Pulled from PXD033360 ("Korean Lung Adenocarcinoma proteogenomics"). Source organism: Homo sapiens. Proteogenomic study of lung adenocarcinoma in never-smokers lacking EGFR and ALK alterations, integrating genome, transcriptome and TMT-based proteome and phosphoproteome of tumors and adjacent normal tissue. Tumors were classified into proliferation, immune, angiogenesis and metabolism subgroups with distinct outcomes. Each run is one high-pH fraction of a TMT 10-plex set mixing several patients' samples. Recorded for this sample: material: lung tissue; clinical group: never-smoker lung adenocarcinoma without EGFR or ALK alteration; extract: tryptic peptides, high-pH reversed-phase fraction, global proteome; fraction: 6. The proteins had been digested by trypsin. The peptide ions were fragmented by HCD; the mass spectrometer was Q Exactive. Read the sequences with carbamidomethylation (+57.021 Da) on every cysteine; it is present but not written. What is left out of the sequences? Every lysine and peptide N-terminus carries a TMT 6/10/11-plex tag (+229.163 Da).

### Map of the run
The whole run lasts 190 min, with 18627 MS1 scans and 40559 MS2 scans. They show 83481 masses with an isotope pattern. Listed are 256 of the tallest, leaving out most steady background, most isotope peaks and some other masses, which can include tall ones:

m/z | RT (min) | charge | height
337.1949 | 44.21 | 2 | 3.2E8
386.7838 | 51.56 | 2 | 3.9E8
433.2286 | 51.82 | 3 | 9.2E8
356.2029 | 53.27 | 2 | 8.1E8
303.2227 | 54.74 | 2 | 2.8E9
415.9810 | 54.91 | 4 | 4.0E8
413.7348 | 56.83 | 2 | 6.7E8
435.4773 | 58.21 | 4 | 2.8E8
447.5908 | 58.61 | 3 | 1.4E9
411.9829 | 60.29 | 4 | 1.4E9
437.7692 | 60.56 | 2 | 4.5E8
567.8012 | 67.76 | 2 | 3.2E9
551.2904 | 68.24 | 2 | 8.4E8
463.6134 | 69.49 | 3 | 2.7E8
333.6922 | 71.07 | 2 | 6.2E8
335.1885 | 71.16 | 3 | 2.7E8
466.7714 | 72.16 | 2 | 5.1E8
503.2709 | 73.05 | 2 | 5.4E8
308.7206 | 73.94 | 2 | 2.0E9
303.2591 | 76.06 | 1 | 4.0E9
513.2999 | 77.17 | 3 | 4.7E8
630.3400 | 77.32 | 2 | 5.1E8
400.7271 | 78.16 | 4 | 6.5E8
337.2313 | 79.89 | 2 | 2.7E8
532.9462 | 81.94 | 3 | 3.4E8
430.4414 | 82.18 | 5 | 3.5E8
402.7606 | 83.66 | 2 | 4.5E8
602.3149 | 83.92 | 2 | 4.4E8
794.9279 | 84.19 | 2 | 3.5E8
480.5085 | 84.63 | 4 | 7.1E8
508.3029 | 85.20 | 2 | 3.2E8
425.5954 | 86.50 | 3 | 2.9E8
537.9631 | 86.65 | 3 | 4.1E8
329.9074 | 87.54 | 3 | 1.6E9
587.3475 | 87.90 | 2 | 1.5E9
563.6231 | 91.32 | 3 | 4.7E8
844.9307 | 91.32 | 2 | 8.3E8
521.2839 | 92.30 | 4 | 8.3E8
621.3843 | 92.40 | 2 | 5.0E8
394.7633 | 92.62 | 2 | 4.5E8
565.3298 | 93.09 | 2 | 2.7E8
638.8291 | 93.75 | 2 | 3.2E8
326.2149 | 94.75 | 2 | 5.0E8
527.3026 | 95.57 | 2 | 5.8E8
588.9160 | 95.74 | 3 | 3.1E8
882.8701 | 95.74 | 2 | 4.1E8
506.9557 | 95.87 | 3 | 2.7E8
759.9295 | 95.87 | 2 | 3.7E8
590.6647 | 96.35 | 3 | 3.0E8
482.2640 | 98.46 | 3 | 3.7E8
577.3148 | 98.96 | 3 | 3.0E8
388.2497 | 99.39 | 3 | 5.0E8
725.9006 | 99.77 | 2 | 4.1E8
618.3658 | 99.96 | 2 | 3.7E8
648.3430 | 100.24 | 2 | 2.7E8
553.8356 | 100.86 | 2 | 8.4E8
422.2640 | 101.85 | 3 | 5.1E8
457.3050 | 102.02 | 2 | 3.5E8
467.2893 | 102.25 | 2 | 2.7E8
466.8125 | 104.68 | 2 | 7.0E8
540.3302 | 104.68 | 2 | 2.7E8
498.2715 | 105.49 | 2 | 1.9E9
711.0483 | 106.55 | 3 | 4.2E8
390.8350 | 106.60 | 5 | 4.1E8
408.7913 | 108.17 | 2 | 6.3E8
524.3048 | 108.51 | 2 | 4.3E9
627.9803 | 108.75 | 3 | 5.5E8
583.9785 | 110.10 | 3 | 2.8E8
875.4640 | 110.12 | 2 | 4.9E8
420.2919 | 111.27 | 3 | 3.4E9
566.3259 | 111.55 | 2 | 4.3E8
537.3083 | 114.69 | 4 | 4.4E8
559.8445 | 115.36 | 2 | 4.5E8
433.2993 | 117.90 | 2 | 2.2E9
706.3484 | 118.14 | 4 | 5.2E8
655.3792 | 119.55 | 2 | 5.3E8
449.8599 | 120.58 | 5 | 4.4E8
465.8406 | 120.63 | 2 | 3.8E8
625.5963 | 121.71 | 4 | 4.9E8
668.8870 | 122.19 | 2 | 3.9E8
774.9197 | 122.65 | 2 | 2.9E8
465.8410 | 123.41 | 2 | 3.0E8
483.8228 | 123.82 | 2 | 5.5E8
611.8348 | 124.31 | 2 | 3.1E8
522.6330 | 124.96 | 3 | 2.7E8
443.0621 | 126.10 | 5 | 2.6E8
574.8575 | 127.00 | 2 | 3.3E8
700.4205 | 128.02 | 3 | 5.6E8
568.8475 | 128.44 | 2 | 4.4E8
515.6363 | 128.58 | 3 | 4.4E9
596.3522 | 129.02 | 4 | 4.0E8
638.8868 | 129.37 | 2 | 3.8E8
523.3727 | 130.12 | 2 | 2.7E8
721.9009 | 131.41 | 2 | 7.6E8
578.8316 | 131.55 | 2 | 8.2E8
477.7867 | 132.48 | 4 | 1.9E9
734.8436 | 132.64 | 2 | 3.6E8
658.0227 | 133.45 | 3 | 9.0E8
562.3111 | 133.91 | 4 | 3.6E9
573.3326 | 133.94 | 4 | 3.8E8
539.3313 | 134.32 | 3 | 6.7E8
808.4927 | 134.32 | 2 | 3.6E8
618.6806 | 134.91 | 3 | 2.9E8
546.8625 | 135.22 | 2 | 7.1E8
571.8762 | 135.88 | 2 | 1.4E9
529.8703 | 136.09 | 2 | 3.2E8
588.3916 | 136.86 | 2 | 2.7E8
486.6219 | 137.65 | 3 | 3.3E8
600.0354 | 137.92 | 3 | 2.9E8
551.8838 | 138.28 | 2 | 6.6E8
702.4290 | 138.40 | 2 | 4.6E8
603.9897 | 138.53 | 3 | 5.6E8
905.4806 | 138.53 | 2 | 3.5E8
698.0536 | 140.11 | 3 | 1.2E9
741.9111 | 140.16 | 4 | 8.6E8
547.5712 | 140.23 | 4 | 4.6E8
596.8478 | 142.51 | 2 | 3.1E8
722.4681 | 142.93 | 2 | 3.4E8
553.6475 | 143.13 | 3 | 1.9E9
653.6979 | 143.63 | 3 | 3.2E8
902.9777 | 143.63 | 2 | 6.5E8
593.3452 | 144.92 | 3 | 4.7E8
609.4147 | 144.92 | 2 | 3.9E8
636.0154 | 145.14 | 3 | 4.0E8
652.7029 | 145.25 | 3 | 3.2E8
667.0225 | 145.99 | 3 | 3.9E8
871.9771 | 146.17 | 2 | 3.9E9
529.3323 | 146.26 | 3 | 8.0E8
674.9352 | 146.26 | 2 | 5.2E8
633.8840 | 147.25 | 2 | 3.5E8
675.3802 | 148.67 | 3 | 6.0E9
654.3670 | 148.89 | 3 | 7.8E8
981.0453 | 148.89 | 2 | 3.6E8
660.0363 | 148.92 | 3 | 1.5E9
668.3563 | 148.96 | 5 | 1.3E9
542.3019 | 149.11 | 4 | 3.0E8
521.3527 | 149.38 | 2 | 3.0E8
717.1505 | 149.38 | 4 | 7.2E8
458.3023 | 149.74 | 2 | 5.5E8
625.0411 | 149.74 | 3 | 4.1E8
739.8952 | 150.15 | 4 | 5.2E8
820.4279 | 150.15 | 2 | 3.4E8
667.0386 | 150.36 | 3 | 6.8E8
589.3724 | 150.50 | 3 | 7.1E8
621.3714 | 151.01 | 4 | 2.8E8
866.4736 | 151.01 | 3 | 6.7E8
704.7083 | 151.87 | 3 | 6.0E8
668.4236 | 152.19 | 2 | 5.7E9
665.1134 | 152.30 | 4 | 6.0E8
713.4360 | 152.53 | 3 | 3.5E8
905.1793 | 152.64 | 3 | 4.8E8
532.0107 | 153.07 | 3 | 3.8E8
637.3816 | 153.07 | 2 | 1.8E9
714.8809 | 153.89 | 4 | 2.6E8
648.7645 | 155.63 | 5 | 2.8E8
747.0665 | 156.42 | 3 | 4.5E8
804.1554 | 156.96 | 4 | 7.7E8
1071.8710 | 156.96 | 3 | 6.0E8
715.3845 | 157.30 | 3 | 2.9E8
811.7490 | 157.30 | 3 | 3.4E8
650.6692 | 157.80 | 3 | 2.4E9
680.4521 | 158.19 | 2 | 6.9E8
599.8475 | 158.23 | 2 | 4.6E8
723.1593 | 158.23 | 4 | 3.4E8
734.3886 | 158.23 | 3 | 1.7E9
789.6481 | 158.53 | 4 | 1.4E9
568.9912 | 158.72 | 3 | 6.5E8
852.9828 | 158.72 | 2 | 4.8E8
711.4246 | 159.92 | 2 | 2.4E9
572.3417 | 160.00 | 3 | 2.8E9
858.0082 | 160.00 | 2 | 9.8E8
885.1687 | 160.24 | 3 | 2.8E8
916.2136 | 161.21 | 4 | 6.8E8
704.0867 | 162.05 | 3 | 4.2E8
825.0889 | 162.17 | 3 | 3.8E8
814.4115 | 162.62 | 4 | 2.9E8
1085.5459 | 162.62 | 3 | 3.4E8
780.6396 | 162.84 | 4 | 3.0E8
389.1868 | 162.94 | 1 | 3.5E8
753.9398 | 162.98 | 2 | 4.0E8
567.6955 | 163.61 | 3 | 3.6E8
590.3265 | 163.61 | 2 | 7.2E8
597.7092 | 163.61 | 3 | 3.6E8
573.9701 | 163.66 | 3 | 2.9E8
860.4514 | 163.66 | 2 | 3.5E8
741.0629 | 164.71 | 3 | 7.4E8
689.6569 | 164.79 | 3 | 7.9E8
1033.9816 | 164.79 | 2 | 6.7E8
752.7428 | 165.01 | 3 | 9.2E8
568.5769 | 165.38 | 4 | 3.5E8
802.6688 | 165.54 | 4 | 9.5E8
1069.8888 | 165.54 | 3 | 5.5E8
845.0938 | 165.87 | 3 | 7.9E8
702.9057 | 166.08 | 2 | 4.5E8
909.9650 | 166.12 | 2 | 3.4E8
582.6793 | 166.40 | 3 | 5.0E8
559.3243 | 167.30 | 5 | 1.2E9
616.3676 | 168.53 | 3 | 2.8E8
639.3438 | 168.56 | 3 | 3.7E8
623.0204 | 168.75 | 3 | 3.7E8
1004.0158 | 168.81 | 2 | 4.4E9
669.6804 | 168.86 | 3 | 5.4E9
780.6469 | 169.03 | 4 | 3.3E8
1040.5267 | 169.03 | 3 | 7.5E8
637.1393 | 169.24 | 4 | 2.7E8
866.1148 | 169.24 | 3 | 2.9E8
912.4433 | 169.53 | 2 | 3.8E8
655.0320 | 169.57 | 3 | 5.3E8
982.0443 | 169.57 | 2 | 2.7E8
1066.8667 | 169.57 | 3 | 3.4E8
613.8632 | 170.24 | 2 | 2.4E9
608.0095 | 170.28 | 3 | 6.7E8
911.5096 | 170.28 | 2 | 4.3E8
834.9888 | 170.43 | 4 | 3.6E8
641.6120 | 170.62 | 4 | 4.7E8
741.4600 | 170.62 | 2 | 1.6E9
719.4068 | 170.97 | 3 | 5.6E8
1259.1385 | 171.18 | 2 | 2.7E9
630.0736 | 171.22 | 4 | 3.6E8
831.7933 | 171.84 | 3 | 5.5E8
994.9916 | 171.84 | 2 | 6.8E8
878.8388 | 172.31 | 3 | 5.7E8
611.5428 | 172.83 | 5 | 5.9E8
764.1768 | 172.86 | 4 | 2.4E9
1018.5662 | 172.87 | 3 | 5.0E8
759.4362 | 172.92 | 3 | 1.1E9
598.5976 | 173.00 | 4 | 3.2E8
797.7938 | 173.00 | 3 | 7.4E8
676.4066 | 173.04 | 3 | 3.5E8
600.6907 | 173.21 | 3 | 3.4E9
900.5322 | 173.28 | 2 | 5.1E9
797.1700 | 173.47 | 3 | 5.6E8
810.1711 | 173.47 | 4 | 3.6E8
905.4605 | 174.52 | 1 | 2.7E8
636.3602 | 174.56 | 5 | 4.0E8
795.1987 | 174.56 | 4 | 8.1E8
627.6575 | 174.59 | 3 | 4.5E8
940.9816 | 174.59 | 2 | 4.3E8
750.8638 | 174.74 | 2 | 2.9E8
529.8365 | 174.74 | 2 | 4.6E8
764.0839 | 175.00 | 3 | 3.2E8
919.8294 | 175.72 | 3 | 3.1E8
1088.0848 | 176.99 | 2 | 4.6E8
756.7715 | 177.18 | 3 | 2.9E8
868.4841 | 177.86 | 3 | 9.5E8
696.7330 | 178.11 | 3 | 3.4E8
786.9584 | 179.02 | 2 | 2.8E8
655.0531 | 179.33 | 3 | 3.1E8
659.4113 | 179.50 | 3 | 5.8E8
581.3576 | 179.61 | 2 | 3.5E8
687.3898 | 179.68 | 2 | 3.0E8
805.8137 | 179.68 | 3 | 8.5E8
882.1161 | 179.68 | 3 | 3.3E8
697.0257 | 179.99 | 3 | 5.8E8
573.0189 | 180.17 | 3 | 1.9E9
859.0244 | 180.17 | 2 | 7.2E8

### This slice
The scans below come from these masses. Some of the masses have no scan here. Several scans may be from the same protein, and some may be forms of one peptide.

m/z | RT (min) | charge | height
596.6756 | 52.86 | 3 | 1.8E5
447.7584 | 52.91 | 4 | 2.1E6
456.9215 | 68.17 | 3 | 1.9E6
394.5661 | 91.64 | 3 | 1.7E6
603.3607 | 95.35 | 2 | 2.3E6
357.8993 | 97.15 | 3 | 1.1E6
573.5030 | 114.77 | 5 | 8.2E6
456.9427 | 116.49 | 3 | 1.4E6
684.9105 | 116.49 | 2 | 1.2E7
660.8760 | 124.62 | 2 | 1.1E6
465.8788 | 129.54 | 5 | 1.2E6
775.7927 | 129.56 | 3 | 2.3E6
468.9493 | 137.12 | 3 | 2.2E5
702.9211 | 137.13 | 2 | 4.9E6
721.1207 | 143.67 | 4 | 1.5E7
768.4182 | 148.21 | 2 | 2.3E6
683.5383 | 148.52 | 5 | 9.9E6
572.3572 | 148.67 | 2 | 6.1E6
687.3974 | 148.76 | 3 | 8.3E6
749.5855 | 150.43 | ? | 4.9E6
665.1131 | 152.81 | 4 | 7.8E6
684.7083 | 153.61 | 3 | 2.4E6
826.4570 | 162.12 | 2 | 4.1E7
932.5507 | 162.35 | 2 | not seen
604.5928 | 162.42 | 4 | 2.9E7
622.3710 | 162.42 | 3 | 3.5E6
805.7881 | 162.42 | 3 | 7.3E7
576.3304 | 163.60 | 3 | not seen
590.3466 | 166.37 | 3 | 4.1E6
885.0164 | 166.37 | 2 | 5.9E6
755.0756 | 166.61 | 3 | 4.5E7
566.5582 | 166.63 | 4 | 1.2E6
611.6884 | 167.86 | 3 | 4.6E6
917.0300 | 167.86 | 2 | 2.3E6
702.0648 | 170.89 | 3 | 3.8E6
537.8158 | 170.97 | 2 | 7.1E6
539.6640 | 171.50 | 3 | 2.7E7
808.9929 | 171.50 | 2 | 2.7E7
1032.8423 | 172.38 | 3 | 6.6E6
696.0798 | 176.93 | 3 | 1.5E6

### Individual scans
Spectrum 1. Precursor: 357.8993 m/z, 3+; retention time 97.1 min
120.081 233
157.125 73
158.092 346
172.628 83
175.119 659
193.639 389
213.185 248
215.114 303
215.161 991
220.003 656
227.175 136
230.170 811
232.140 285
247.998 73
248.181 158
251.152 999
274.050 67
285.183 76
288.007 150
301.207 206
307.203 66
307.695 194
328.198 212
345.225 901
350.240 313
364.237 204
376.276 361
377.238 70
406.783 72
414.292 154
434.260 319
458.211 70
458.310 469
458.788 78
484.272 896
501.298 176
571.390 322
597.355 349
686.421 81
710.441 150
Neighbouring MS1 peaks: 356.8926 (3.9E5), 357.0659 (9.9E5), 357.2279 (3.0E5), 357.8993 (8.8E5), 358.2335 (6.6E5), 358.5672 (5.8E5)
Match: RDLLLGR
Chance of being right: 80%
Other possibilities: RDILLGR (20%)
Mass alone cannot separate the I and L versions.
Assigned peaks (best match): 158.092: y1-NH3; 175.119: y1; 193.639: b1 2+; 215.114: y2-NH3; 227.175: int LL; 230.170: whole tag; 232.140: y2; 251.152: b2 2+; 307.695: b3 2+; 328.198: y3-NH3; 345.225: y3; 364.237: b4 2+; 458.310: y4; 484.272: b2-NH3; 501.298: b2; 571.390: y5; 597.355: b3-NH3; 686.421: y6; 710.441: b4-NH3

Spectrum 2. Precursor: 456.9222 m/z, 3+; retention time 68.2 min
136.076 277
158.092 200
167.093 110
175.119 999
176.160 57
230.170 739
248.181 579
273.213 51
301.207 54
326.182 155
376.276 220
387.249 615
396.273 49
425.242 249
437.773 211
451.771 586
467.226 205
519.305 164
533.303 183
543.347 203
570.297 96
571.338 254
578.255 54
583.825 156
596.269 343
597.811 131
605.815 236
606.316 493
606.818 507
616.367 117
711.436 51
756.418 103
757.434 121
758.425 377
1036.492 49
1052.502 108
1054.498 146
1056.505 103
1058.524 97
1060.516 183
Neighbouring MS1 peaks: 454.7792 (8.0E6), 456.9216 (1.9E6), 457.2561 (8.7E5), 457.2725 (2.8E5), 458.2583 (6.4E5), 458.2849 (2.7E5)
Match: AKDEYER
Chance of being right: 98%
Other possibilities: none in contention
Assigned peaks: 136.076: immonium Y; 158.092: y1-NH3; 175.119: y1; 230.170: whole tag; 273.213: a1; 301.207: b1; 387.249: b3 2+; 451.771: b4 2+; 467.226: y3; 533.303: b5 2+; 578.255: y4-H2O; 596.269: y4

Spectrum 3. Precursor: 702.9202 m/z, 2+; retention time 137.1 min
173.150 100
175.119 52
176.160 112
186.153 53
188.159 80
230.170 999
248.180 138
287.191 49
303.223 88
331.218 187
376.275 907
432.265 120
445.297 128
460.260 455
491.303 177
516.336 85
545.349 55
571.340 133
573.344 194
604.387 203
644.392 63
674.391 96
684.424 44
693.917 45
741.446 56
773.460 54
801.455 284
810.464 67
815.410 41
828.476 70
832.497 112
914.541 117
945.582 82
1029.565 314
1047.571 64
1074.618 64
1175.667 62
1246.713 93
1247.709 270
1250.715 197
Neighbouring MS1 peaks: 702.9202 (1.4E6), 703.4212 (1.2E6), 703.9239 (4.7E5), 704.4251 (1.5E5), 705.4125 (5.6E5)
Match: TELEVLDK
Chance of being right: 99%
Other possibilities: none in contention
Assigned peaks: 230.170: whole tag; 303.223: a1; 331.218: b1; 376.275: y1; 432.265: a2; 460.260: b2; 491.303: y2; 545.349: a3; 573.344: b3; 604.387: y3; 693.917: precursor-H2O 2+; 773.460: a5; 801.455: b5; 832.497: y5; 914.541: b6; 945.582: y6; 1029.565: b7; 1074.618: y7

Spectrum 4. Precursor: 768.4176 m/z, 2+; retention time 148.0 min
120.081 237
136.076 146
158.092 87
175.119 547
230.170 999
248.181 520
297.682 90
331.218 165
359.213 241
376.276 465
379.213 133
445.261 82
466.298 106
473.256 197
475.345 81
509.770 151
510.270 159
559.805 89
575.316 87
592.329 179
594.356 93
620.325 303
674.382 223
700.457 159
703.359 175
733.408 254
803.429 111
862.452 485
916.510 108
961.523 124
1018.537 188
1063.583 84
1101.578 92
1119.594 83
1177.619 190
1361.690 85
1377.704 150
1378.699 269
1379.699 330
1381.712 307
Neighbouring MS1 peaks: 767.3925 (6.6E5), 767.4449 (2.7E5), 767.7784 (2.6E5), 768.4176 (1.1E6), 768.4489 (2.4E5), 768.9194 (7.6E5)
Match: ENFLEVGTLER
Chance of being right: 99%
Other possibilities: none in contention
Assigned peaks: 120.081: immonium F; 158.092: y1-NH3; 175.119: y1; 230.170: whole tag; 331.218: a1; 359.213: b1; 445.261: a2; 473.256: b2; 575.316: y5; 592.329: a3; 620.325: b3; 674.382: y6; 733.408: b4; 803.429: y7; 862.452: b5; 916.510: y8; 961.523: b6; 1018.537: b7; 1063.583: y9; 1101.578: b8-H2O; 1119.594: b8; 1177.619: y10

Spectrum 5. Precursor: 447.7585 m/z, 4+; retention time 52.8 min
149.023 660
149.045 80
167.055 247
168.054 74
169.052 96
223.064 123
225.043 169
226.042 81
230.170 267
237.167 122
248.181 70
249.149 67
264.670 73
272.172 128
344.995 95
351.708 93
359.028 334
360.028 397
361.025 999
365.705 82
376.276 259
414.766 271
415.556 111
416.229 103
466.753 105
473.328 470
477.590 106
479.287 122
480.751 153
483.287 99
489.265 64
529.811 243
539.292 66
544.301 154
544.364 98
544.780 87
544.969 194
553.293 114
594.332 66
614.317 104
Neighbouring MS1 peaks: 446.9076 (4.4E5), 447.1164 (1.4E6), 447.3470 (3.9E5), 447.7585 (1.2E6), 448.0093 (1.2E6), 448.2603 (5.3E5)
Match: RNTETEQRAPK
Chance of being right: 99%
Other possibilities: none in contention
Assigned peaks: 230.170: whole tag; 237.167: y2 2+; 365.705: b4 2+; 376.276: y1; 414.766: y5 2+; 415.556: b8 3+; 416.229: b5 2+; 473.328: y2; 479.287: y6 2+; 480.751: b6 2+; 483.287: b2-NH3; 529.811: y7 2+; 544.364: y3; 544.780: b7 2+; 594.332: y8 2+; 614.317: b8-NH3 2+

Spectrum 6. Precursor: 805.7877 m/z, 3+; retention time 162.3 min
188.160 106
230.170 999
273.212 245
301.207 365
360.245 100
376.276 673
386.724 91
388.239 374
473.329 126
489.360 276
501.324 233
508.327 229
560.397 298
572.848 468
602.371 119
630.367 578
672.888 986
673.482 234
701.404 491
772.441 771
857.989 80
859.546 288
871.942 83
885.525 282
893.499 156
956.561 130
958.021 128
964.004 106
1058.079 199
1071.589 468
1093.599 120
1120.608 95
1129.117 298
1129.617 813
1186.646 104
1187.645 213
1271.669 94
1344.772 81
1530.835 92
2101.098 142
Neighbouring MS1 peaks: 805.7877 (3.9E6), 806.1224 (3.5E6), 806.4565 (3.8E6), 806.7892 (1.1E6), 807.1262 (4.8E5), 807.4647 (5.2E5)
Match: ASLEAAIADAEQ[Deamidated]RGELAIK
Chance of being right: 99%
Other possibilities: none in contention
Assigned peaks: 230.170: whole tag; 273.212: a1; 301.207: b1; 360.245: a2; 376.276: y1; 388.239: b2; 473.329: a3; 489.360: y2; 501.324: b3; 508.327: y7 2+; 560.397: y3; 572.848: y8 2+; 602.371: a4; 630.367: b4; 672.888: y10 2+; 673.482: y4; 701.404: b5; 772.441: b6; 857.989: y14 2+; 859.546: y6; 871.942: b15 2+; 885.525: b7; 893.499: y15 2+; 956.561: b8; 958.021: y16 2+; 964.004: b17 2+; 1058.079: y18 2+; 1071.589: b9; 1271.669: b11; 1344.772: y10; 1530.835: y12

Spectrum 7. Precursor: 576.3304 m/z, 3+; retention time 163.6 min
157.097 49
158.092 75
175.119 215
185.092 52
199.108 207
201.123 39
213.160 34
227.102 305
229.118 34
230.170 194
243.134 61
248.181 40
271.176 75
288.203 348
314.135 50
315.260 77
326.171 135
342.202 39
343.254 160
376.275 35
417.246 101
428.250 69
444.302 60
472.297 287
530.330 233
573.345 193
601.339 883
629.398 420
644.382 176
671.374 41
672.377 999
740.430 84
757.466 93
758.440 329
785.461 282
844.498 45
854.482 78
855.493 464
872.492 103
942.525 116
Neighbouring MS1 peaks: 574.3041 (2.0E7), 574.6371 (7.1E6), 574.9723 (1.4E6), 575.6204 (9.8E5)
Match: LEEALSPEVLELR
Chance of being right: 99%
Other possibilities: none in contention
Assigned peaks: 157.097: int SP-CO; 158.092: y1-NH3; 175.119: y1; 185.092: int SP; 199.108: int PE-CO; 201.123: int LS; 213.160: int VL; 227.102: int PE; 229.118: int EV; 230.170: whole tag; 243.134: int LE; 271.176: y2-NH3; 288.203: y2; 314.135: int SPE; 315.260: a1; 326.171: int PEV; 342.202: int EVL; 343.254: b1; 417.246: y3; 428.250: y7 2+; 444.302: a2; 472.297: b2; 530.330: y4; 573.345: a3; 601.339: b3; 629.398: y5; 644.382: a4; 672.377: b4; 740.430: y6-H2O; 757.466: a5; 758.440: y6; 785.461: b5; 844.498: a6; 854.482: b6-H2O; 855.493: y7; 872.492: b6; 942.525: y8

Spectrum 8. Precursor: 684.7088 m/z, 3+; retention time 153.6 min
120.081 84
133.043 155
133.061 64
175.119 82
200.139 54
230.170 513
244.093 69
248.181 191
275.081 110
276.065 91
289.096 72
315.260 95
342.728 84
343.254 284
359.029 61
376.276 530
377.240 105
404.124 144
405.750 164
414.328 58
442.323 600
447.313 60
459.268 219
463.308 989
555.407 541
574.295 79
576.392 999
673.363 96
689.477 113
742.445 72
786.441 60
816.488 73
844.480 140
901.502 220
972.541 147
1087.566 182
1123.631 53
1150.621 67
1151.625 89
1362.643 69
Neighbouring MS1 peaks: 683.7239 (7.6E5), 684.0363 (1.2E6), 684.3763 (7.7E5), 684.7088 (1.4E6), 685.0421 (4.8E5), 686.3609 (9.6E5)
Match: LVIECGADCNILSK isolated at M+2
Chance of being right: 98%
Other possibilities: none in contention
Assigned peaks: 133.043: immonium C(cam); 230.170: whole tag; 244.093: int GAD; 275.081: int CN; 276.065: int DC; 289.096: int CGA; 315.260: a1; 343.254: b1; 376.276: y1; 404.124: int CGAD; 414.328: a2; 442.323: b2; 463.308: y2; 555.407: b3; 576.392: y3; 689.477: y4; 816.488: a5; 844.480: b5; 901.502: b6; 972.541: b7; 1087.566: b8

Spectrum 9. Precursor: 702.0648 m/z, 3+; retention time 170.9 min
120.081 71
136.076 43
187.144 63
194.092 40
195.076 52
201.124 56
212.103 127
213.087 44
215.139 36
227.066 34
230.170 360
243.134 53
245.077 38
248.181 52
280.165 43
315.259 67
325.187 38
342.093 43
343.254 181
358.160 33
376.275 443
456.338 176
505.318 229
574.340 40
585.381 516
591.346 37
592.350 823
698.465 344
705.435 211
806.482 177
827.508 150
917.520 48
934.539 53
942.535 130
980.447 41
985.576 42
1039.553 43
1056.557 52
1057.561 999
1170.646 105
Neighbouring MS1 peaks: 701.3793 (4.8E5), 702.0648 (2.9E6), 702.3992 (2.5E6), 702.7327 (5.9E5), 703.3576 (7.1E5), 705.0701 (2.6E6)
Match: ILELEDDIQTISEK
Chance of being right: 99%
Other possibilities: none in contention
Assigned peaks: 187.144: int TI-CO; 201.124: int IS; 215.139: int TI; 227.066: int ED-H2O; 230.170: whole tag; 243.134: int LE; 245.077: int ED; 315.259: a1; 343.254: b1; 358.160: int LED; 376.275: y1; 456.338: b2; 505.318: y2; 574.340: y3-H2O; 585.381: b3; 592.350: y3; 698.465: b4; 705.435: y4; 806.482: y5; 827.508: b5; 917.520: y6-NH3; 934.539: y6; 942.535: b6; 1039.553: b7-H2O; 1057.561: b7; 1170.646: b8

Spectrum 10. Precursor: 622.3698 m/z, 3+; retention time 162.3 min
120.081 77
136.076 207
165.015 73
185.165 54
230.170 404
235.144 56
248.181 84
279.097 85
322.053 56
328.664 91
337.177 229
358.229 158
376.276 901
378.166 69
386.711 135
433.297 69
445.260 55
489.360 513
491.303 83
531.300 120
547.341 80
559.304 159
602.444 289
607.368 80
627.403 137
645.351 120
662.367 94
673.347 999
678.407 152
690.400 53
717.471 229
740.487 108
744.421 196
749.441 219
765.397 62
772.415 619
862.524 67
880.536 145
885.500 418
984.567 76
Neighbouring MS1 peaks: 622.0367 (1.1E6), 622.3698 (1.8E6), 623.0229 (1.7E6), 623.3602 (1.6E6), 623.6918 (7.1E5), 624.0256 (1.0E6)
Match: QSNNVLVYDLLK isolated at M+1
Chance of being right: 99%
Other possibilities: none in contention
Assigned peaks: 136.076: immonium Y; 230.170: whole tag; 279.097: int YD; 358.229: b1; 376.276: y1; 378.166: int VYD; 445.260: b2; 489.360: y2; 559.304: b3; 602.444: y3; 645.351: a4; 673.347: b4; 717.471: y4; 744.421: a5; 772.415: b5; 862.524: y5-H2O; 880.536: y5; 885.500: b6; 984.567: b7

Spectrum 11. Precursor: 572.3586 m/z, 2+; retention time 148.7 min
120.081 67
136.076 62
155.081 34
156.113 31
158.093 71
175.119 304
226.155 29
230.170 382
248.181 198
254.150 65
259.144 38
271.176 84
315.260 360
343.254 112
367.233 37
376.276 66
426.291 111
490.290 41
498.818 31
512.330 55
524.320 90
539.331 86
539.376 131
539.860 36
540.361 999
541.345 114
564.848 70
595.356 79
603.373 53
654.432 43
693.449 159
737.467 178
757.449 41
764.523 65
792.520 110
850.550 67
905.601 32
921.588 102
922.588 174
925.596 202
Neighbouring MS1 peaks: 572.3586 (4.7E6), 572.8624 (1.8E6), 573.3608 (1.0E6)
Match: IM[Oxidation]LPGVLR
Chance of being right: 99%
Other possibilities: none in contention
Assigned peaks: 158.093: y1-NH3; 175.119: y1; 230.170: whole tag; 254.150: int PGV; 271.176: y5 2+; 315.260: a1; 343.254: b1; 367.233: int LPGV; 426.291: b2-CH4SO; 490.290: b2; 524.320: y5-NH3; 539.376: b3-CH4SO; 540.361: precursor-CH4SO 2+; 541.345: y5; 603.373: b3; 654.432: y6; 693.449: b5-CH4SO; 737.467: y7-CH4SO; 757.449: b5; 792.520: b6-CH4SO; 905.601: b7-CH4SO

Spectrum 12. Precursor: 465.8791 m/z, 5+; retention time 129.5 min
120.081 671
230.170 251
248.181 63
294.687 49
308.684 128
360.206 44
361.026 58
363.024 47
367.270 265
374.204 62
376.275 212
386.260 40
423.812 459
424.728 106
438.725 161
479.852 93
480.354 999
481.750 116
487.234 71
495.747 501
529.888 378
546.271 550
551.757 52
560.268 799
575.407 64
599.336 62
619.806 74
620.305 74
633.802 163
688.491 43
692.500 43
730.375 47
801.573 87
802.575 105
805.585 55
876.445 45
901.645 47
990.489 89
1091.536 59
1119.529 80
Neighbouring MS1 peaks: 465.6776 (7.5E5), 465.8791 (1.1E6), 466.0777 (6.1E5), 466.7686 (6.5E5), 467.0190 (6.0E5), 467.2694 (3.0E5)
Match: RTEMENEFVLIKK isolated at M+1
Chance of being right: 99%
Other possibilities: none in contention
Assigned peaks: 120.081: immonium F; 230.170: whole tag; 308.684: b3 2+; 367.270: y2 2+; 374.204: b4 2+; 376.275: y1; 423.812: y3 2+; 438.725: b5 2+; 480.354: y4 2+; 487.234: b6-NH3 2+; 495.747: b6 2+; 529.888: y5 2+; 551.757: b7-NH3 2+; 560.268: b7 2+; 599.336: b3-NH3; 633.802: b8 2+; 730.375: b4-NH3; 876.445: b5; 990.489: b6; 1091.536: a7; 1119.529: b7

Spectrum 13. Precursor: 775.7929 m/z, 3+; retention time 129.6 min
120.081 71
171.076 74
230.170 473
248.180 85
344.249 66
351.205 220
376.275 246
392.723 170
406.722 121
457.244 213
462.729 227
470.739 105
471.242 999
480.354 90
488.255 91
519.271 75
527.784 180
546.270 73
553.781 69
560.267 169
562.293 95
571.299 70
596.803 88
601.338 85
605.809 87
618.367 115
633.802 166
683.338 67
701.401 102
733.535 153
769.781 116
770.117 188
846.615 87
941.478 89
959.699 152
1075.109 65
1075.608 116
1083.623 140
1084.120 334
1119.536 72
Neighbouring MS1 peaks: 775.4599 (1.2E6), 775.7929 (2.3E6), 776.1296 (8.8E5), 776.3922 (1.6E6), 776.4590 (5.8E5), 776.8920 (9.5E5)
Match: RTEMENEFVLIKK isolated at M+1
Chance of being right: 99%
Other possibilities: none in contention
Assigned peaks: 120.081: immonium F; 230.170: whole tag; 376.275: y1; 480.354: y4 2+; 560.267: b7 2+; 633.802: b8 2+; 683.338: b9 2+; 733.535: y2; 769.781: precursor-NH3 3+; 770.117: precursor-NH3 3+ isotope; 846.615: y3; 959.699: y4; 1119.536: b7

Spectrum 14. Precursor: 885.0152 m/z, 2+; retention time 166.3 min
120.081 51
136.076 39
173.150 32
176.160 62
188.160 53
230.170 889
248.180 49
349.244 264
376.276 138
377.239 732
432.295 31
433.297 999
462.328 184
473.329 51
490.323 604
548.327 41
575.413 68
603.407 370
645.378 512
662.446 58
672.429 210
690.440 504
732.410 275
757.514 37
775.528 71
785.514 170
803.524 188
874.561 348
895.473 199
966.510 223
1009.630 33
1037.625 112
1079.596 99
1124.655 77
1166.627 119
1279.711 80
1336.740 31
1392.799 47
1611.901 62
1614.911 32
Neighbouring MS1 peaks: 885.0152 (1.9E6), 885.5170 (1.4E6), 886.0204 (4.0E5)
Match: FILSIAYSPDGK
Chance of being right: 99%
Other possibilities: none in contention
Assigned peaks: 120.081: immonium F; 136.076: immonium Y; 230.170: whole tag; 349.244: a1; 376.276: y1; 377.239: b1; 433.297: y2; 462.328: a2; 490.323: b2; 548.327: y3; 575.413: a3; 603.407: b3; 645.378: y4; 662.446: a4; 672.429: b4-H2O; 690.440: b4; 732.410: y5; 775.528: a5; 785.514: b5-H2O; 803.524: b5; 874.561: b6; 895.473: y6; 966.510: y7; 1009.630: a7; 1037.625: b7; 1079.596: y8; 1124.655: b8; 1166.627: y9; 1279.711: y10; 1336.740: b10; 1392.799: y11

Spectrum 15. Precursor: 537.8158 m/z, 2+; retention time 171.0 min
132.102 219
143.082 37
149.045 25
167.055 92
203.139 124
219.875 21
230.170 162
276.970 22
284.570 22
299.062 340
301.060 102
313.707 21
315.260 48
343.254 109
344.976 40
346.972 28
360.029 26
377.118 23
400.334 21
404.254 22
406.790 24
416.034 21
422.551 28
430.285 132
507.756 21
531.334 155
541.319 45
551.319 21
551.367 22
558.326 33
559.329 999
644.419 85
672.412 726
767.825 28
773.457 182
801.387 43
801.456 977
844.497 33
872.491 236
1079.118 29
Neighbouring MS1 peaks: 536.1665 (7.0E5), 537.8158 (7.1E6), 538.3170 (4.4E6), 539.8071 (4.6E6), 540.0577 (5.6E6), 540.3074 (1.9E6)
Match: LSELEAAL
Chance of being right: 99%
Other possibilities: none in contention
Assigned peaks: 132.102: y1; 143.082: int AA; 203.139: y2; 230.170: whole tag; 315.260: a1; 343.254: b1; 430.285: b2; 531.334: a3; 541.319: b3-H2O; 559.329: b3; 644.419: a4; 672.412: b4; 773.457: a5; 801.456: b5; 844.497: a6; 872.491: b6

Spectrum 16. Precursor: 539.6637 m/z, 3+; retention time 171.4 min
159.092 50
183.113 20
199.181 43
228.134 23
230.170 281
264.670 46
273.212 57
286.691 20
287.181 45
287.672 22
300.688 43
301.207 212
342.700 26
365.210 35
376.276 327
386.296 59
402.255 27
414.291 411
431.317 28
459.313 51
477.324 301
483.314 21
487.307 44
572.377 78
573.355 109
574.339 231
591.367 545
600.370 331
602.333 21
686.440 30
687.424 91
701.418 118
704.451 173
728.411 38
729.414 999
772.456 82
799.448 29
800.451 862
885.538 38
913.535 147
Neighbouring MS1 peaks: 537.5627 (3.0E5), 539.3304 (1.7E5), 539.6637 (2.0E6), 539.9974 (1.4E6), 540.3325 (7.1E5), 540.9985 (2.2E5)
Match: ALWEALLNTK
Chance of being right: 99%
Other possibilities: none in contention
Assigned peaks: 159.092: immonium W; 228.134: int LN; 230.170: whole tag; 273.212: a1; 287.181: y3-H2O 2+; 287.672: y3-NH3 2+; 301.207: b1; 376.276: y1; 386.296: a2; 414.291: b2; 459.313: y2-H2O; 477.324: y2; 572.377: a3; 573.355: y3-H2O; 574.339: y3-NH3; 591.367: y3; 600.370: b3; 686.440: y4-H2O; 687.424: y4-NH3; 701.418: a4; 704.451: y4; 729.414: b4; 772.456: a5; 800.451: b5; 885.538: a6; 913.535: b6

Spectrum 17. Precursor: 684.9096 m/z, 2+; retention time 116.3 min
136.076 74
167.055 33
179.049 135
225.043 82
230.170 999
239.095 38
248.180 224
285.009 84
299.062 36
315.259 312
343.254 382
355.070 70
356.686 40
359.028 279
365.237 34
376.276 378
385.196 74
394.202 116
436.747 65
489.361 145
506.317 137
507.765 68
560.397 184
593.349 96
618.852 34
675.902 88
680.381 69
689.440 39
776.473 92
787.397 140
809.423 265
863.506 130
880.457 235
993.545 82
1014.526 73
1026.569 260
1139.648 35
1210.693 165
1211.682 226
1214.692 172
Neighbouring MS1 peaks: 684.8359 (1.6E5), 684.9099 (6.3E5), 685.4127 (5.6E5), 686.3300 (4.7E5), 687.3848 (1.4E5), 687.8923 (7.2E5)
Match: IYSSEAIK
Chance of being right: 99%
Other possibilities: none in contention
Assigned peaks: 136.076: immonium Y; 230.170: whole tag; 315.259: a1; 343.254: b1; 376.276: y1; 489.361: y2; 506.317: b2; 560.397: y3; 593.349: b3; 675.902: precursor-H2O 2+; 680.381: b4; 689.440: y4; 776.473: y5; 809.423: b5; 863.506: y6; 880.457: b6; 993.545: b7; 1026.569: y7

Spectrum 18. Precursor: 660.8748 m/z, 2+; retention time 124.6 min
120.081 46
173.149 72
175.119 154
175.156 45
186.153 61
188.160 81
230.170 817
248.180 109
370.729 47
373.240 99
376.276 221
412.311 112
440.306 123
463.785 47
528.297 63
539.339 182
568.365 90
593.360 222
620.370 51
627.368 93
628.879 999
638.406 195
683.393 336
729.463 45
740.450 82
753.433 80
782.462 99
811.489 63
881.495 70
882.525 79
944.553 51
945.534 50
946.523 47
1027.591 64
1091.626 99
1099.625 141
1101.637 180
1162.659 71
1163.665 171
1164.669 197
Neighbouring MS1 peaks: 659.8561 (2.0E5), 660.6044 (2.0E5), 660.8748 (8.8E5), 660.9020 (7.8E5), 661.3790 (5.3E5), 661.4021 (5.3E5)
Match: M[Oxidation]NTVIAALSR
Chance of being right: 90%
Other possibilities: none in contention
Assigned peaks: 175.119: y1; 230.170: whole tag; 528.297: b3-CH4SO; 627.368: b4-CH4SO; 628.879: precursor-CH4SO 2+; 729.463: y7; 740.450: b5-CH4SO; 811.489: b6-CH4SO; 882.525: b7-CH4SO; 944.553: y9; 946.523: b7

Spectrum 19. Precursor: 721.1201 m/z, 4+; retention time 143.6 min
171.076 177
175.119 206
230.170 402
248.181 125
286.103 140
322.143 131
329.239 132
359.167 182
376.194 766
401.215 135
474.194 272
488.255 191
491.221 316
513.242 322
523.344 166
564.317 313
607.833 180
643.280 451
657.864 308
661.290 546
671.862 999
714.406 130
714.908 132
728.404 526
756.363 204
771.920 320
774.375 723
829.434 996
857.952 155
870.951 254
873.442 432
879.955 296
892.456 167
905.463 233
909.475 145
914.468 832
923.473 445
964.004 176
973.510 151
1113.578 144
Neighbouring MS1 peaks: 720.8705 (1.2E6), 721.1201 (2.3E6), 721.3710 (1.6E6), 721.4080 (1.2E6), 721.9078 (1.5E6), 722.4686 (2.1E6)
Match: EEIRELQSQISDTSVVLSM[Oxidation]DNSR
Chance of being right: 90%
Other possibilities: none in contention
Assigned peaks: 175.119: y1; 230.170: whole tag; 359.167: y3-NH3; 376.194: y3; 474.194: y4-NH3; 488.255: b2; 491.221: y4; 564.317: b7 2+; 607.833: b8 2+; 661.290: y6-CH4SO; 671.862: b9 2+; 728.404: b10 2+; 771.920: b11 2+; 774.375: y7-CH4SO; 829.434: b12 2+; 870.951: b13-H2O 2+; 873.442: y8-CH4SO; 879.955: b13 2+; 914.468: b14-H2O 2+; 923.473: b14 2+; 964.004: b15-H2O 2+

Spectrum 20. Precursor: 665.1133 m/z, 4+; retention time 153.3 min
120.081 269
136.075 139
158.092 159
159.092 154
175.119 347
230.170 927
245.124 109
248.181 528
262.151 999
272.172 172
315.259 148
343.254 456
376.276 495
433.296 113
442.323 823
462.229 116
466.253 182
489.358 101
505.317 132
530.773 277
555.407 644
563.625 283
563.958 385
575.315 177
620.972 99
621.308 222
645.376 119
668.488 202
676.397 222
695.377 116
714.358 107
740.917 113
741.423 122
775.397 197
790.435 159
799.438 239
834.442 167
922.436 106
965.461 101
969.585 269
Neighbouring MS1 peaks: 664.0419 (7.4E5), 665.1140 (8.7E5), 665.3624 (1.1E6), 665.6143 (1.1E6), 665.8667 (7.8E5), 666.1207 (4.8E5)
Match: LVIIEGDLERTEERAELAESR
Chance of being right: 99%
Other possibilities: none in contention
Assigned peaks: 158.092: y1-NH3; 175.119: y1; 230.170: whole tag; 245.124: y2-NH3; 262.151: y2; 315.259: a1; 343.254: b1; 442.323: b2; 462.229: y4; 466.253: y8 2+; 530.773: y9 2+; 555.407: b3; 563.625: y14 3+; 563.958: y14 3+ isotope; 575.315: y5; 620.972: y16 3+; 668.488: b4; 775.397: y7; 922.436: y16-NH3 2+; 969.585: b7

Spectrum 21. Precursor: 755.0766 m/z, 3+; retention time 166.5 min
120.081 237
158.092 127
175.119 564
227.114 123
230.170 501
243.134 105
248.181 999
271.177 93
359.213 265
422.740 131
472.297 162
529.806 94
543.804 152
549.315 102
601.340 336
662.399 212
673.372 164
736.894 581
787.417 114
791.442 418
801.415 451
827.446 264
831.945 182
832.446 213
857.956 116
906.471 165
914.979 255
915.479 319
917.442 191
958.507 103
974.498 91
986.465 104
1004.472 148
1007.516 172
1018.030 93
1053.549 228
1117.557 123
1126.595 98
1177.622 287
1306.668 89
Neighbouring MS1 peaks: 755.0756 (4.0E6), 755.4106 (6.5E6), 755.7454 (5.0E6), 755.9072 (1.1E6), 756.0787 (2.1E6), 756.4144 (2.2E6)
Match: ELESRLEGLTDEINFLR
Chance of being right: 99%
Other possibilities: none in contention
Assigned peaks: 120.081: immonium F; 158.092: y1-NH3; 175.119: y1; 230.170: whole tag; 243.134: int LE; 271.177: y2-NH3; 359.213: b1; 422.740: b5 2+; 472.297: b2; 543.804: b7 2+; 549.315: y4; 601.340: b3; 662.399: y5; 736.894: b11 2+; 791.442: y6; 801.415: b12 2+; 827.446: b5-NH3; 831.945: y14 2+; 832.446: y14 2+ isotope; 857.956: b13 2+; 906.471: y7; 914.979: b14 2+; 915.479: b14 2+ isotope; 1007.516: y8; 1126.595: b8-NH3; 1177.622: y10; 1306.668: y11

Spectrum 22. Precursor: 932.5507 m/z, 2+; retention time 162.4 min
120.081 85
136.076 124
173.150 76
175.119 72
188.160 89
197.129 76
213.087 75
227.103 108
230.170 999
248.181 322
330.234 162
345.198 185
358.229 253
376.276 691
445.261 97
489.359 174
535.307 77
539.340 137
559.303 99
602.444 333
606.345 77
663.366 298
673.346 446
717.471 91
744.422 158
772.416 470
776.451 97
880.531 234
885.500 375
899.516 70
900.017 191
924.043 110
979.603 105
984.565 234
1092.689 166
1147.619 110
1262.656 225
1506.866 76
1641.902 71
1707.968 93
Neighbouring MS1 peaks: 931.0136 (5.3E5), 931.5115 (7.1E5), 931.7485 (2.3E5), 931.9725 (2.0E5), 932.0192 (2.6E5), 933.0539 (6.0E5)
Match: QSNNVLVYDLLK
Chance of being right: 99%
Other possibilities: none in contention
Assigned peaks: 136.076: immonium Y; 230.170: whole tag; 330.234: a1; 358.229: b1; 376.276: y1; 445.261: b2; 489.359: y2; 559.303: b3; 602.444: y3; 673.346: b4; 717.471: y4; 744.422: a5; 772.416: b5; 880.531: y5; 885.500: b6; 924.043: precursor-NH3 2+; 979.603: y6; 984.565: b7; 1092.689: y7; 1262.656: b9; 1506.866: y11

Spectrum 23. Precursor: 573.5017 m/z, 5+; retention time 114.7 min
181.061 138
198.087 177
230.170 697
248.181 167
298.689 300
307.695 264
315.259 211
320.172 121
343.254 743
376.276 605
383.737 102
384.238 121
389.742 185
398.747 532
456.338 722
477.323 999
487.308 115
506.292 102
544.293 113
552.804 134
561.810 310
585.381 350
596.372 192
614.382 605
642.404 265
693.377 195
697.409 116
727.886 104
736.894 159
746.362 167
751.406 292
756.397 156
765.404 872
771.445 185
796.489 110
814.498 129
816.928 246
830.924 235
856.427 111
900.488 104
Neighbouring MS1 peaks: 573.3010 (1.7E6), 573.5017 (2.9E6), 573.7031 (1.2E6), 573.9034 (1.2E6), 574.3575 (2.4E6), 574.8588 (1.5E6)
Match: LLEGEESRLESGMQNM[Oxidation]SIHTK
Chance of being right: 95%
Other possibilities: LLEGEESRLESGM[Oxidation]QNMSIHTK (5%)
The fragments leave the site open.
Assigned peaks (best match): 230.170: whole tag; 298.689: y3-H2O 2+; 307.695: y3 2+; 315.259: a1; 343.254: b1; 376.276: y1; 398.747: y5-H2O 2+; 456.338: b2; 477.323: y2; 585.381: b3; 596.372: y3-H2O; 614.382: y3; 642.404: b4; 693.377: b10 2+; 727.886: b11-H2O 2+; 736.894: b11 2+; 756.397: b12-H2O 2+; 765.404: b12 2+; 771.445: b5; 796.489: y5-H2O; 814.498: y5; 830.924: b13 2+; 900.488: b6

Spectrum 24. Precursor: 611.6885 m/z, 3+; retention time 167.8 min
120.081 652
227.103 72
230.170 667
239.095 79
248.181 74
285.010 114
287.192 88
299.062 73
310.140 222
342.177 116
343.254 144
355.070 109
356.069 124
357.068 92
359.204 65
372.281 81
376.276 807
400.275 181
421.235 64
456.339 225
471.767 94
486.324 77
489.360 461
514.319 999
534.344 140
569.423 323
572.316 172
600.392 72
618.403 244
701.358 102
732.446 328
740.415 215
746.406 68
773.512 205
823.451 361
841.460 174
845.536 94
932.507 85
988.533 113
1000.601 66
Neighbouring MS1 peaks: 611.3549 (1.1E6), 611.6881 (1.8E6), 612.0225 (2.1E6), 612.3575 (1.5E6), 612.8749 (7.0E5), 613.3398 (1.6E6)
Match: GINPETFLNEIK
Chance of being right: 99%
Other possibilities: none in contention
Assigned peaks: 120.081: immonium F; 227.103: int PE; 230.170: whole tag; 287.192: b1; 372.281: a2; 376.276: y1; 400.275: b2; 486.324: a3; 489.360: y2; 514.319: b3; 600.392: y3-H2O; 618.403: y3; 732.446: y4; 740.415: b5; 823.451: b6-H2O; 841.460: b6; 845.536: y5; 988.533: b7

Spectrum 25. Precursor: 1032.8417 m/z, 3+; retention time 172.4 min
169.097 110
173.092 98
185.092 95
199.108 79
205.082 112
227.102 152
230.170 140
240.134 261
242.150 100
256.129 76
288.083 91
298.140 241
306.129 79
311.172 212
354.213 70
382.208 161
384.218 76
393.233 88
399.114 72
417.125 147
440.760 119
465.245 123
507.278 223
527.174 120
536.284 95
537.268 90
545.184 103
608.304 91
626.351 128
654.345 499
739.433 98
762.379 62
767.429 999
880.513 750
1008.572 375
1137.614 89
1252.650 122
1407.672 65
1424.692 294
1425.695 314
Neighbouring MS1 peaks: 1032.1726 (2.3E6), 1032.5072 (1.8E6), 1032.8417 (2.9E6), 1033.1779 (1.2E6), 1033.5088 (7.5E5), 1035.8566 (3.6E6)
Match: YNFLLQEDGDLAGATPEAPAAAATATTGE isolated at M+2
Chance of being right: 90%
Other possibilities: none in contention
Assigned peaks: 169.097: int AP; 173.092: int AT; 199.108: int TP; 205.082: y2; 227.102: int PE; 230.170: whole tag; 240.134: int APA; 242.150: int LQ; 288.083: int DGD; 298.140: int PEA; 306.129: y3; 311.172: int APAA; 382.208: int PAAAA; 393.233: b1; 417.125: int EDGD; 507.278: b2; 537.268: int PEAPAA; 626.351: a3; 654.345: b3; 739.433: a4; 767.429: b4; 880.513: b5; 1008.572: b6; 1137.614: b7; 1252.650: b8; 1407.672: b10-NH3; 1424.692: b10; 1425.695: b10 isotope

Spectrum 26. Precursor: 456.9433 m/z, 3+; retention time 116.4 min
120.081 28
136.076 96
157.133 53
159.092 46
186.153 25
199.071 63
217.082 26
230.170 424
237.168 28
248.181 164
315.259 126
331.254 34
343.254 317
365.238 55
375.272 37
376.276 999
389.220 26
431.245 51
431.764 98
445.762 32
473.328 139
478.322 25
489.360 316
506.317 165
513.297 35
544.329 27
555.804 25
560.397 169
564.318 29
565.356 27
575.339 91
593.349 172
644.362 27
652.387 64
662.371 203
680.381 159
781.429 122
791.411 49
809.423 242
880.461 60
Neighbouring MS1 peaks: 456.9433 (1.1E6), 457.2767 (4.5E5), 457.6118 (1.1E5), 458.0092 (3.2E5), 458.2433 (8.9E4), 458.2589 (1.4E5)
The same neutral mass as scan 17, in a different charge state and at about the same time. Recurring here: that scan's b2, b3, b4, b5, b6, y1, y2 and y3.
Match: IYSSEAIK
Chance of being right: 99%
Other possibilities: none in contention
Assigned peaks: 136.076: immonium Y; 199.071: int SE-H2O; 217.082: int SE; 230.170: whole tag; 315.259: a1; 343.254: b1; 376.276: y1; 478.322: a2; 489.360: y2; 506.317: b2; 560.397: y3; 565.356: a3; 575.339: b3-H2O; 593.349: b3; 652.387: a4; 662.371: b4-H2O; 680.381: b4; 781.429: a5; 791.411: b5-H2O; 809.423: b5; 880.461: b6

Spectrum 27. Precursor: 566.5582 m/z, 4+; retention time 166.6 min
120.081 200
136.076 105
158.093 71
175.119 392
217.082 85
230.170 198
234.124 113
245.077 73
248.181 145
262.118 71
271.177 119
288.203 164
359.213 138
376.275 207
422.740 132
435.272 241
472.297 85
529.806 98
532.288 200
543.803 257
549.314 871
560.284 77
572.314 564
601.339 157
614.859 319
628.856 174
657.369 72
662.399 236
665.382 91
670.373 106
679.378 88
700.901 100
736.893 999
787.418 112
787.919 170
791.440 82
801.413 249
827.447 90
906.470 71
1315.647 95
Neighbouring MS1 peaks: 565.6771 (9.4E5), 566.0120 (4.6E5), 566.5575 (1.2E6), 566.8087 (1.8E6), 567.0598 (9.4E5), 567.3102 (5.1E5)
The same neutral mass as scan 21, at another charge and at about the same time. Shared peaks include scan 21's b7 2+, b11 2+, b12 2+, y1, y4, y5, y6 and y7.
Match: ELESRLEGLTDEINFLR
Chance of being right: 99%
Other possibilities: none in contention
Assigned peaks: 120.081: immonium F; 158.093: y1-NH3; 175.119: y1; 217.082: int ES; 230.170: whole tag; 234.124: int NF-CO; 245.077: int DE; 262.118: int NF; 271.177: y2-NH3; 288.203: y2; 359.213: b1; 422.740: b5 2+; 435.272: y3; 472.297: b2; 532.288: y4-NH3; 543.803: b7 2+; 549.314: y4; 572.314: b8 2+; 601.339: b3; 628.856: b9 2+; 662.399: y5; 679.378: b10 2+; 736.893: b11 2+; 791.440: y6; 801.413: b12 2+; 827.447: b5-NH3; 906.470: y7

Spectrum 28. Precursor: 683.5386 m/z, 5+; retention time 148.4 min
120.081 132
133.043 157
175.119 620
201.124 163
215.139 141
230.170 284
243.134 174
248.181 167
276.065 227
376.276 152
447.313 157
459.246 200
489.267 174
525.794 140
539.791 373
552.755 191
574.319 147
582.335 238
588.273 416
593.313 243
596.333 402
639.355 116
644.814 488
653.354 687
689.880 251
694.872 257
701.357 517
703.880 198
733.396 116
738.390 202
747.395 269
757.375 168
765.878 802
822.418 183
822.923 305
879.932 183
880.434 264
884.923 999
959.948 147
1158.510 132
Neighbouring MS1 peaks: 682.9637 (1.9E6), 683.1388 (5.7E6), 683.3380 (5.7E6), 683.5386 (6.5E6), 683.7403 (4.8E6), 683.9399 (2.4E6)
Match: YAELRDTINTSCDIELLAACREEFHR isolated at M+2
Chance of being right: 99%
Other possibilities: none in contention
Assigned peaks: 120.081: immonium F; 133.043: immonium C(cam); 175.119: y1; 215.139: int TI; 230.170: whole tag; 243.134: int EL; 276.065: int CD; 459.246: y3; 489.267: b6 2+; 539.791: b7 2+; 552.755: y8 2+; 588.273: y9 2+; 593.313: b3; 596.333: b8 2+; 644.814: y10 2+; 653.354: b9 2+; 694.872: b10-H2O 2+; 701.357: y11 2+; 703.880: b10 2+; 738.390: b11-H2O 2+; 747.395: b11 2+; 765.878: y12 2+; 822.418: y13 2+; 822.923: y13 2+ isotope; 879.932: y14 2+; 880.434: y14 2+ isotope; 884.923: b13 2+; 959.948: y15 2+; 1158.510: y9-NH3

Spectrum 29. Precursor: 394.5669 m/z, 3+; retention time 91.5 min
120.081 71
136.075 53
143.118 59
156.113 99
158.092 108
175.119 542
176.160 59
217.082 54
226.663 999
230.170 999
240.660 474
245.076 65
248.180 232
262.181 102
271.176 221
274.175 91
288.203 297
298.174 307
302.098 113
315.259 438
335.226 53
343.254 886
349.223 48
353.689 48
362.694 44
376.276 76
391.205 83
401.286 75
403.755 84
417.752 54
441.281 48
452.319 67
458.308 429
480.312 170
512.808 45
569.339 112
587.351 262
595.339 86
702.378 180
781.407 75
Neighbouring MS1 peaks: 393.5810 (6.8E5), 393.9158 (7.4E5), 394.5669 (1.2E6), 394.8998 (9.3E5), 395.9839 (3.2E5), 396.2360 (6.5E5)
Match: LHDEGIIR
Chance of being right: 99%
Other possibilities: none in contention
Assigned peaks: 158.092: y1-NH3; 175.119: y1; 217.082: int DE-CO; 230.170: whole tag; 240.660: b2 2+; 245.076: int DE; 271.176: y2-NH3; 288.203: y2; 298.174: b3 2+; 302.098: int DEG; 315.259: a1; 343.254: b1; 353.689: b4-H2O 2+; 362.694: b4 2+; 391.205: b5 2+; 401.286: y3; 441.281: y4-NH3; 452.319: a2; 458.308: y4; 480.312: b2; 569.339: y5-H2O; 587.351: y5; 595.339: b3; 702.378: y6; 781.407: b5

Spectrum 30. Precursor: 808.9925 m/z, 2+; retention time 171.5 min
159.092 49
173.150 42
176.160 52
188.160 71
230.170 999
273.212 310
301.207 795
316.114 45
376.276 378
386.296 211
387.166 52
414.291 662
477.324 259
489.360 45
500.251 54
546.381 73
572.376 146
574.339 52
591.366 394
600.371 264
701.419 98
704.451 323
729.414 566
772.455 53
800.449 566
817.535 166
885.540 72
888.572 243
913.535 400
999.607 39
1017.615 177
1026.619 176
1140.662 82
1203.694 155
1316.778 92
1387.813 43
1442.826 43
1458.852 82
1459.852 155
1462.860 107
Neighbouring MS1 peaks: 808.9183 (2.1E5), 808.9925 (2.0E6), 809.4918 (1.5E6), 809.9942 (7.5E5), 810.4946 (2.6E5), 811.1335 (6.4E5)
Same neutral mass as scan 16, in a different charge state and at about the same time. Shared peaks include scan 16's b3, b4, b5, b6, y1, y2, y3 and y4.
Match: ALWEALLNTK
Chance of being right: 99%
Other possibilities: none in contention
Assigned peaks: 159.092: immonium W; 230.170: whole tag; 273.212: a1; 301.207: b1; 376.276: y1; 386.296: a2; 387.166: int WEA; 414.291: b2; 477.324: y2; 500.251: int LWEA; 572.376: a3; 574.339: y3-NH3; 591.366: y3; 600.371: b3; 701.419: a4; 704.451: y4; 729.414: b4; 772.455: a5; 800.449: b5; 817.535: y5; 885.540: a6; 888.572: y6; 913.535: b6; 999.607: y7-H2O; 1017.615: y7; 1026.619: b7; 1140.662: b8; 1203.694: y8; 1316.778: y9

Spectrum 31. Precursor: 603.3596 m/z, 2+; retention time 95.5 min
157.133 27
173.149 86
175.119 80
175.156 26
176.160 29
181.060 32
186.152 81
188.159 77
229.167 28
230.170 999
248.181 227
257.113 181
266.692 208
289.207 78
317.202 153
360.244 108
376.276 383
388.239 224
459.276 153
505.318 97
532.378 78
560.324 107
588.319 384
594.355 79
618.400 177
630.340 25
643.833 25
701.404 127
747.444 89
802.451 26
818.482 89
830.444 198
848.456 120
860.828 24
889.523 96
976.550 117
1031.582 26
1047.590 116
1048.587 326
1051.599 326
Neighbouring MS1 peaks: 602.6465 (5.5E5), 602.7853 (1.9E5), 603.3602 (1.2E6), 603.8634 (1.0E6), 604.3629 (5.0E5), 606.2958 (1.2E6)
Match: SAAELEK
Chance of being right: 99%
Other possibilities: none in contention
Assigned peaks: 230.170: whole tag; 289.207: a1; 317.202: b1; 360.244: a2; 376.276: y1; 388.239: b2; 459.276: b3; 505.318: y2; 560.324: a4; 588.319: b4; 594.355: precursor-H2O 2+; 618.400: y3; 701.404: b5; 747.444: y4; 802.451: a6; 818.482: y5; 830.444: b6; 889.523: y6

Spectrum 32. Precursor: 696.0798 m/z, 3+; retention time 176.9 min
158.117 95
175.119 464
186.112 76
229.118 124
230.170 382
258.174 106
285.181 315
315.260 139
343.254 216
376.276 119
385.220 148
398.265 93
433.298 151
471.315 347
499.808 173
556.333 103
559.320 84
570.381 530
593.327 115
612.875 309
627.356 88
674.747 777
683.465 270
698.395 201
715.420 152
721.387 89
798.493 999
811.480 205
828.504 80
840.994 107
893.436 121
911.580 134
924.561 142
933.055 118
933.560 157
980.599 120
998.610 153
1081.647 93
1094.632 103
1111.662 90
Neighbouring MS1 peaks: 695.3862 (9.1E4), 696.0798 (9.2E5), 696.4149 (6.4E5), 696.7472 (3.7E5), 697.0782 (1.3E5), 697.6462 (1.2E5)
Match: IQVIDISM[Oxidation]ILAEAIRR
Chance of being right: 99%
Other possibilities: none in contention
Assigned peaks: 175.119: y1; 229.118: int ID; 230.170: whole tag; 258.174: y4 2+; 315.260: a1; 343.254: b1; 471.315: b2; 570.381: b3; 627.356: y5-NH3; 674.747: precursor-CH4SO 3+; 683.465: b4; 698.395: y6-NH3; 715.420: y6; 798.493: b5; 811.480: y7-NH3; 828.504: y7; 911.580: b6; 924.561: y8-NH3; 980.599: b7-H2O; 998.610: b7; 1081.647: b8-CH4SO; 1111.662: y10-CH4SO

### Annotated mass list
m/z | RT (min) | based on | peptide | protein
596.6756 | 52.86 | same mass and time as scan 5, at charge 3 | RNTETEQRAPK | MYO6
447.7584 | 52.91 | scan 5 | RNTETEQRAPK | MYO6
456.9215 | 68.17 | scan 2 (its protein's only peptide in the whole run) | AKDEYER | DCP1A (rests on one peptide)
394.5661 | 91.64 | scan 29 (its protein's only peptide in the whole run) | LHDEGIIR | ST6GALNAC1 (rests on one peptide)
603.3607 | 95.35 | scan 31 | SAAELEK | MPHOSPH8
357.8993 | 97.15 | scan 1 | RDLLLGR (I or L uncertain) | ZC3H7B (or a close relative)
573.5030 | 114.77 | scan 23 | LLEGEESRLESGMQNM[Oxidation]SIHTK (site uncertain) | KRT8 (or a close relative)
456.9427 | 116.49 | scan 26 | IYSSEAIK | MYO6
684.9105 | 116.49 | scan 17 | IYSSEAIK | MYO6
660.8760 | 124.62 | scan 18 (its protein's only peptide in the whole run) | M[Oxidation]NTVIAALSR | SERPINA6 (rests on one peptide)
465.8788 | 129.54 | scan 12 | RTEMENEFVLIKK isolated at M+1 | KRT8 (or a close relative)
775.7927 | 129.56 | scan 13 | RTEMENEFVLIKK isolated at M+1 | KRT8 (or a close relative)
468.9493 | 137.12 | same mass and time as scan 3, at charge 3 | TELEVLDK | ITSN2
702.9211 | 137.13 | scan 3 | TELEVLDK | ITSN2
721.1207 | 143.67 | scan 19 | EEIRELQSQISDTSVVLSM[Oxidation]DNSR | KRT8 (or a close relative)
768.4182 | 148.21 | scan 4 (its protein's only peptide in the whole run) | ENFLEVGTLER | KIRREL1 (rests on one peptide)
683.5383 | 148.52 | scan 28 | YAELRDTINTSCDIELLAACREEFHR isolated at M+2 | MYO6
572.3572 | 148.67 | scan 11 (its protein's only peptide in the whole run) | IM[Oxidation]LPGVLR | DKC1 (rests on one peptide)
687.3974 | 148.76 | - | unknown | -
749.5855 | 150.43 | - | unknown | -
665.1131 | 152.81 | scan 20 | LVIIEGDLERTEERAELAESR | TPM3 (or a close relative)
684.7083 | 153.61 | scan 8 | LVIECGADCNILSK isolated at M+2 | MPHOSPH8
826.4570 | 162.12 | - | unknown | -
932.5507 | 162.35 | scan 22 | QSNNVLVYDLLK | MPHOSPH8
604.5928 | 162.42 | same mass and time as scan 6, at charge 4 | ASLEAAIADAEQ[Deamidated]RGELAIK | KRT8 (or a close relative)
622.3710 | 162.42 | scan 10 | QSNNVLVYDLLK isolated at M+1 | MPHOSPH8
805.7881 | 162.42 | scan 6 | ASLEAAIADAEQ[Deamidated]RGELAIK | KRT8 (or a close relative)
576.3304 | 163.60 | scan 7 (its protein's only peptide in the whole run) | LEEALSPEVLELR | BOLA1 (rests on one peptide)
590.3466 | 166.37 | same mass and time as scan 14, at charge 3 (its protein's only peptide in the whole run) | FILSIAYSPDGK | SKIC8 (rests on one peptide)
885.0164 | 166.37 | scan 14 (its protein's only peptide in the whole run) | FILSIAYSPDGK | SKIC8 (rests on one peptide)
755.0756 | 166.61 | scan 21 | ELESRLEGLTDEINFLR | KRT8 (or a close relative)
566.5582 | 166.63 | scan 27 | ELESRLEGLTDEINFLR | KRT8 (or a close relative)
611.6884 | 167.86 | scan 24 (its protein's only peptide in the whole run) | GINPETFLNEIK | ITGA11 (rests on one peptide)
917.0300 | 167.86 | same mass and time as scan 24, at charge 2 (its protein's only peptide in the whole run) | GINPETFLNEIK | ITGA11 (rests on one peptide)
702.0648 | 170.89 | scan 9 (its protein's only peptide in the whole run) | ILELEDDIQTISEK | CALCOCO1 (rests on one peptide)
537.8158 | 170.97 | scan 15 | LSELEAAL | KRT8 (or a close relative)
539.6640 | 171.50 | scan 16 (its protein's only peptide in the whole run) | ALWEALLNTK | SCFD2 (rests on one peptide)
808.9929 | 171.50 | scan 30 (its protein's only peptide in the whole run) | ALWEALLNTK | SCFD2 (rests on one peptide)
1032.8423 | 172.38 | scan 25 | YNFLLQEDGDLAGATPEAPAAAATATTGE isolated at M+2 | ZC3H7B
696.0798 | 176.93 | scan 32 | IQVIDISM[Oxidation]ILAEAIRR | PRPS1 (or a close relative)

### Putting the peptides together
- Scans 1 and 25: 2 peptides of Zinc finger CCCH domain-containing protein 7B (ZC3H7B, Q9UGR2). These scans cover residues 451-457 and 949-977 of its 977 residues. 1 of the peptides could also come from a close relative.
- Scans 5, 17, 26 and 28: 3 peptides of Unconventional myosin-VI (MYO6, Q9UM54). These scans cover residues 106-113, 1091-1116 and 1131-1141 of its 1294 residues.
- Scans 6, 12, 13, 15, 19, 21, 23 and 27: 6 peptides of Keratin, type II cytoskeletal 8 (KRT8, P05787). These scans cover residues 186-198, 209-225, 230-252, 329-347, 353-360 and 394-414 of its 483 residues.
- Scans 8, 10, 22 and 31: 3 peptides of M-phase phosphoprotein 8 (MPHOSPH8, Q99549). These scans cover residues 371-377, 685-698 and 709-720 of its 860 residues.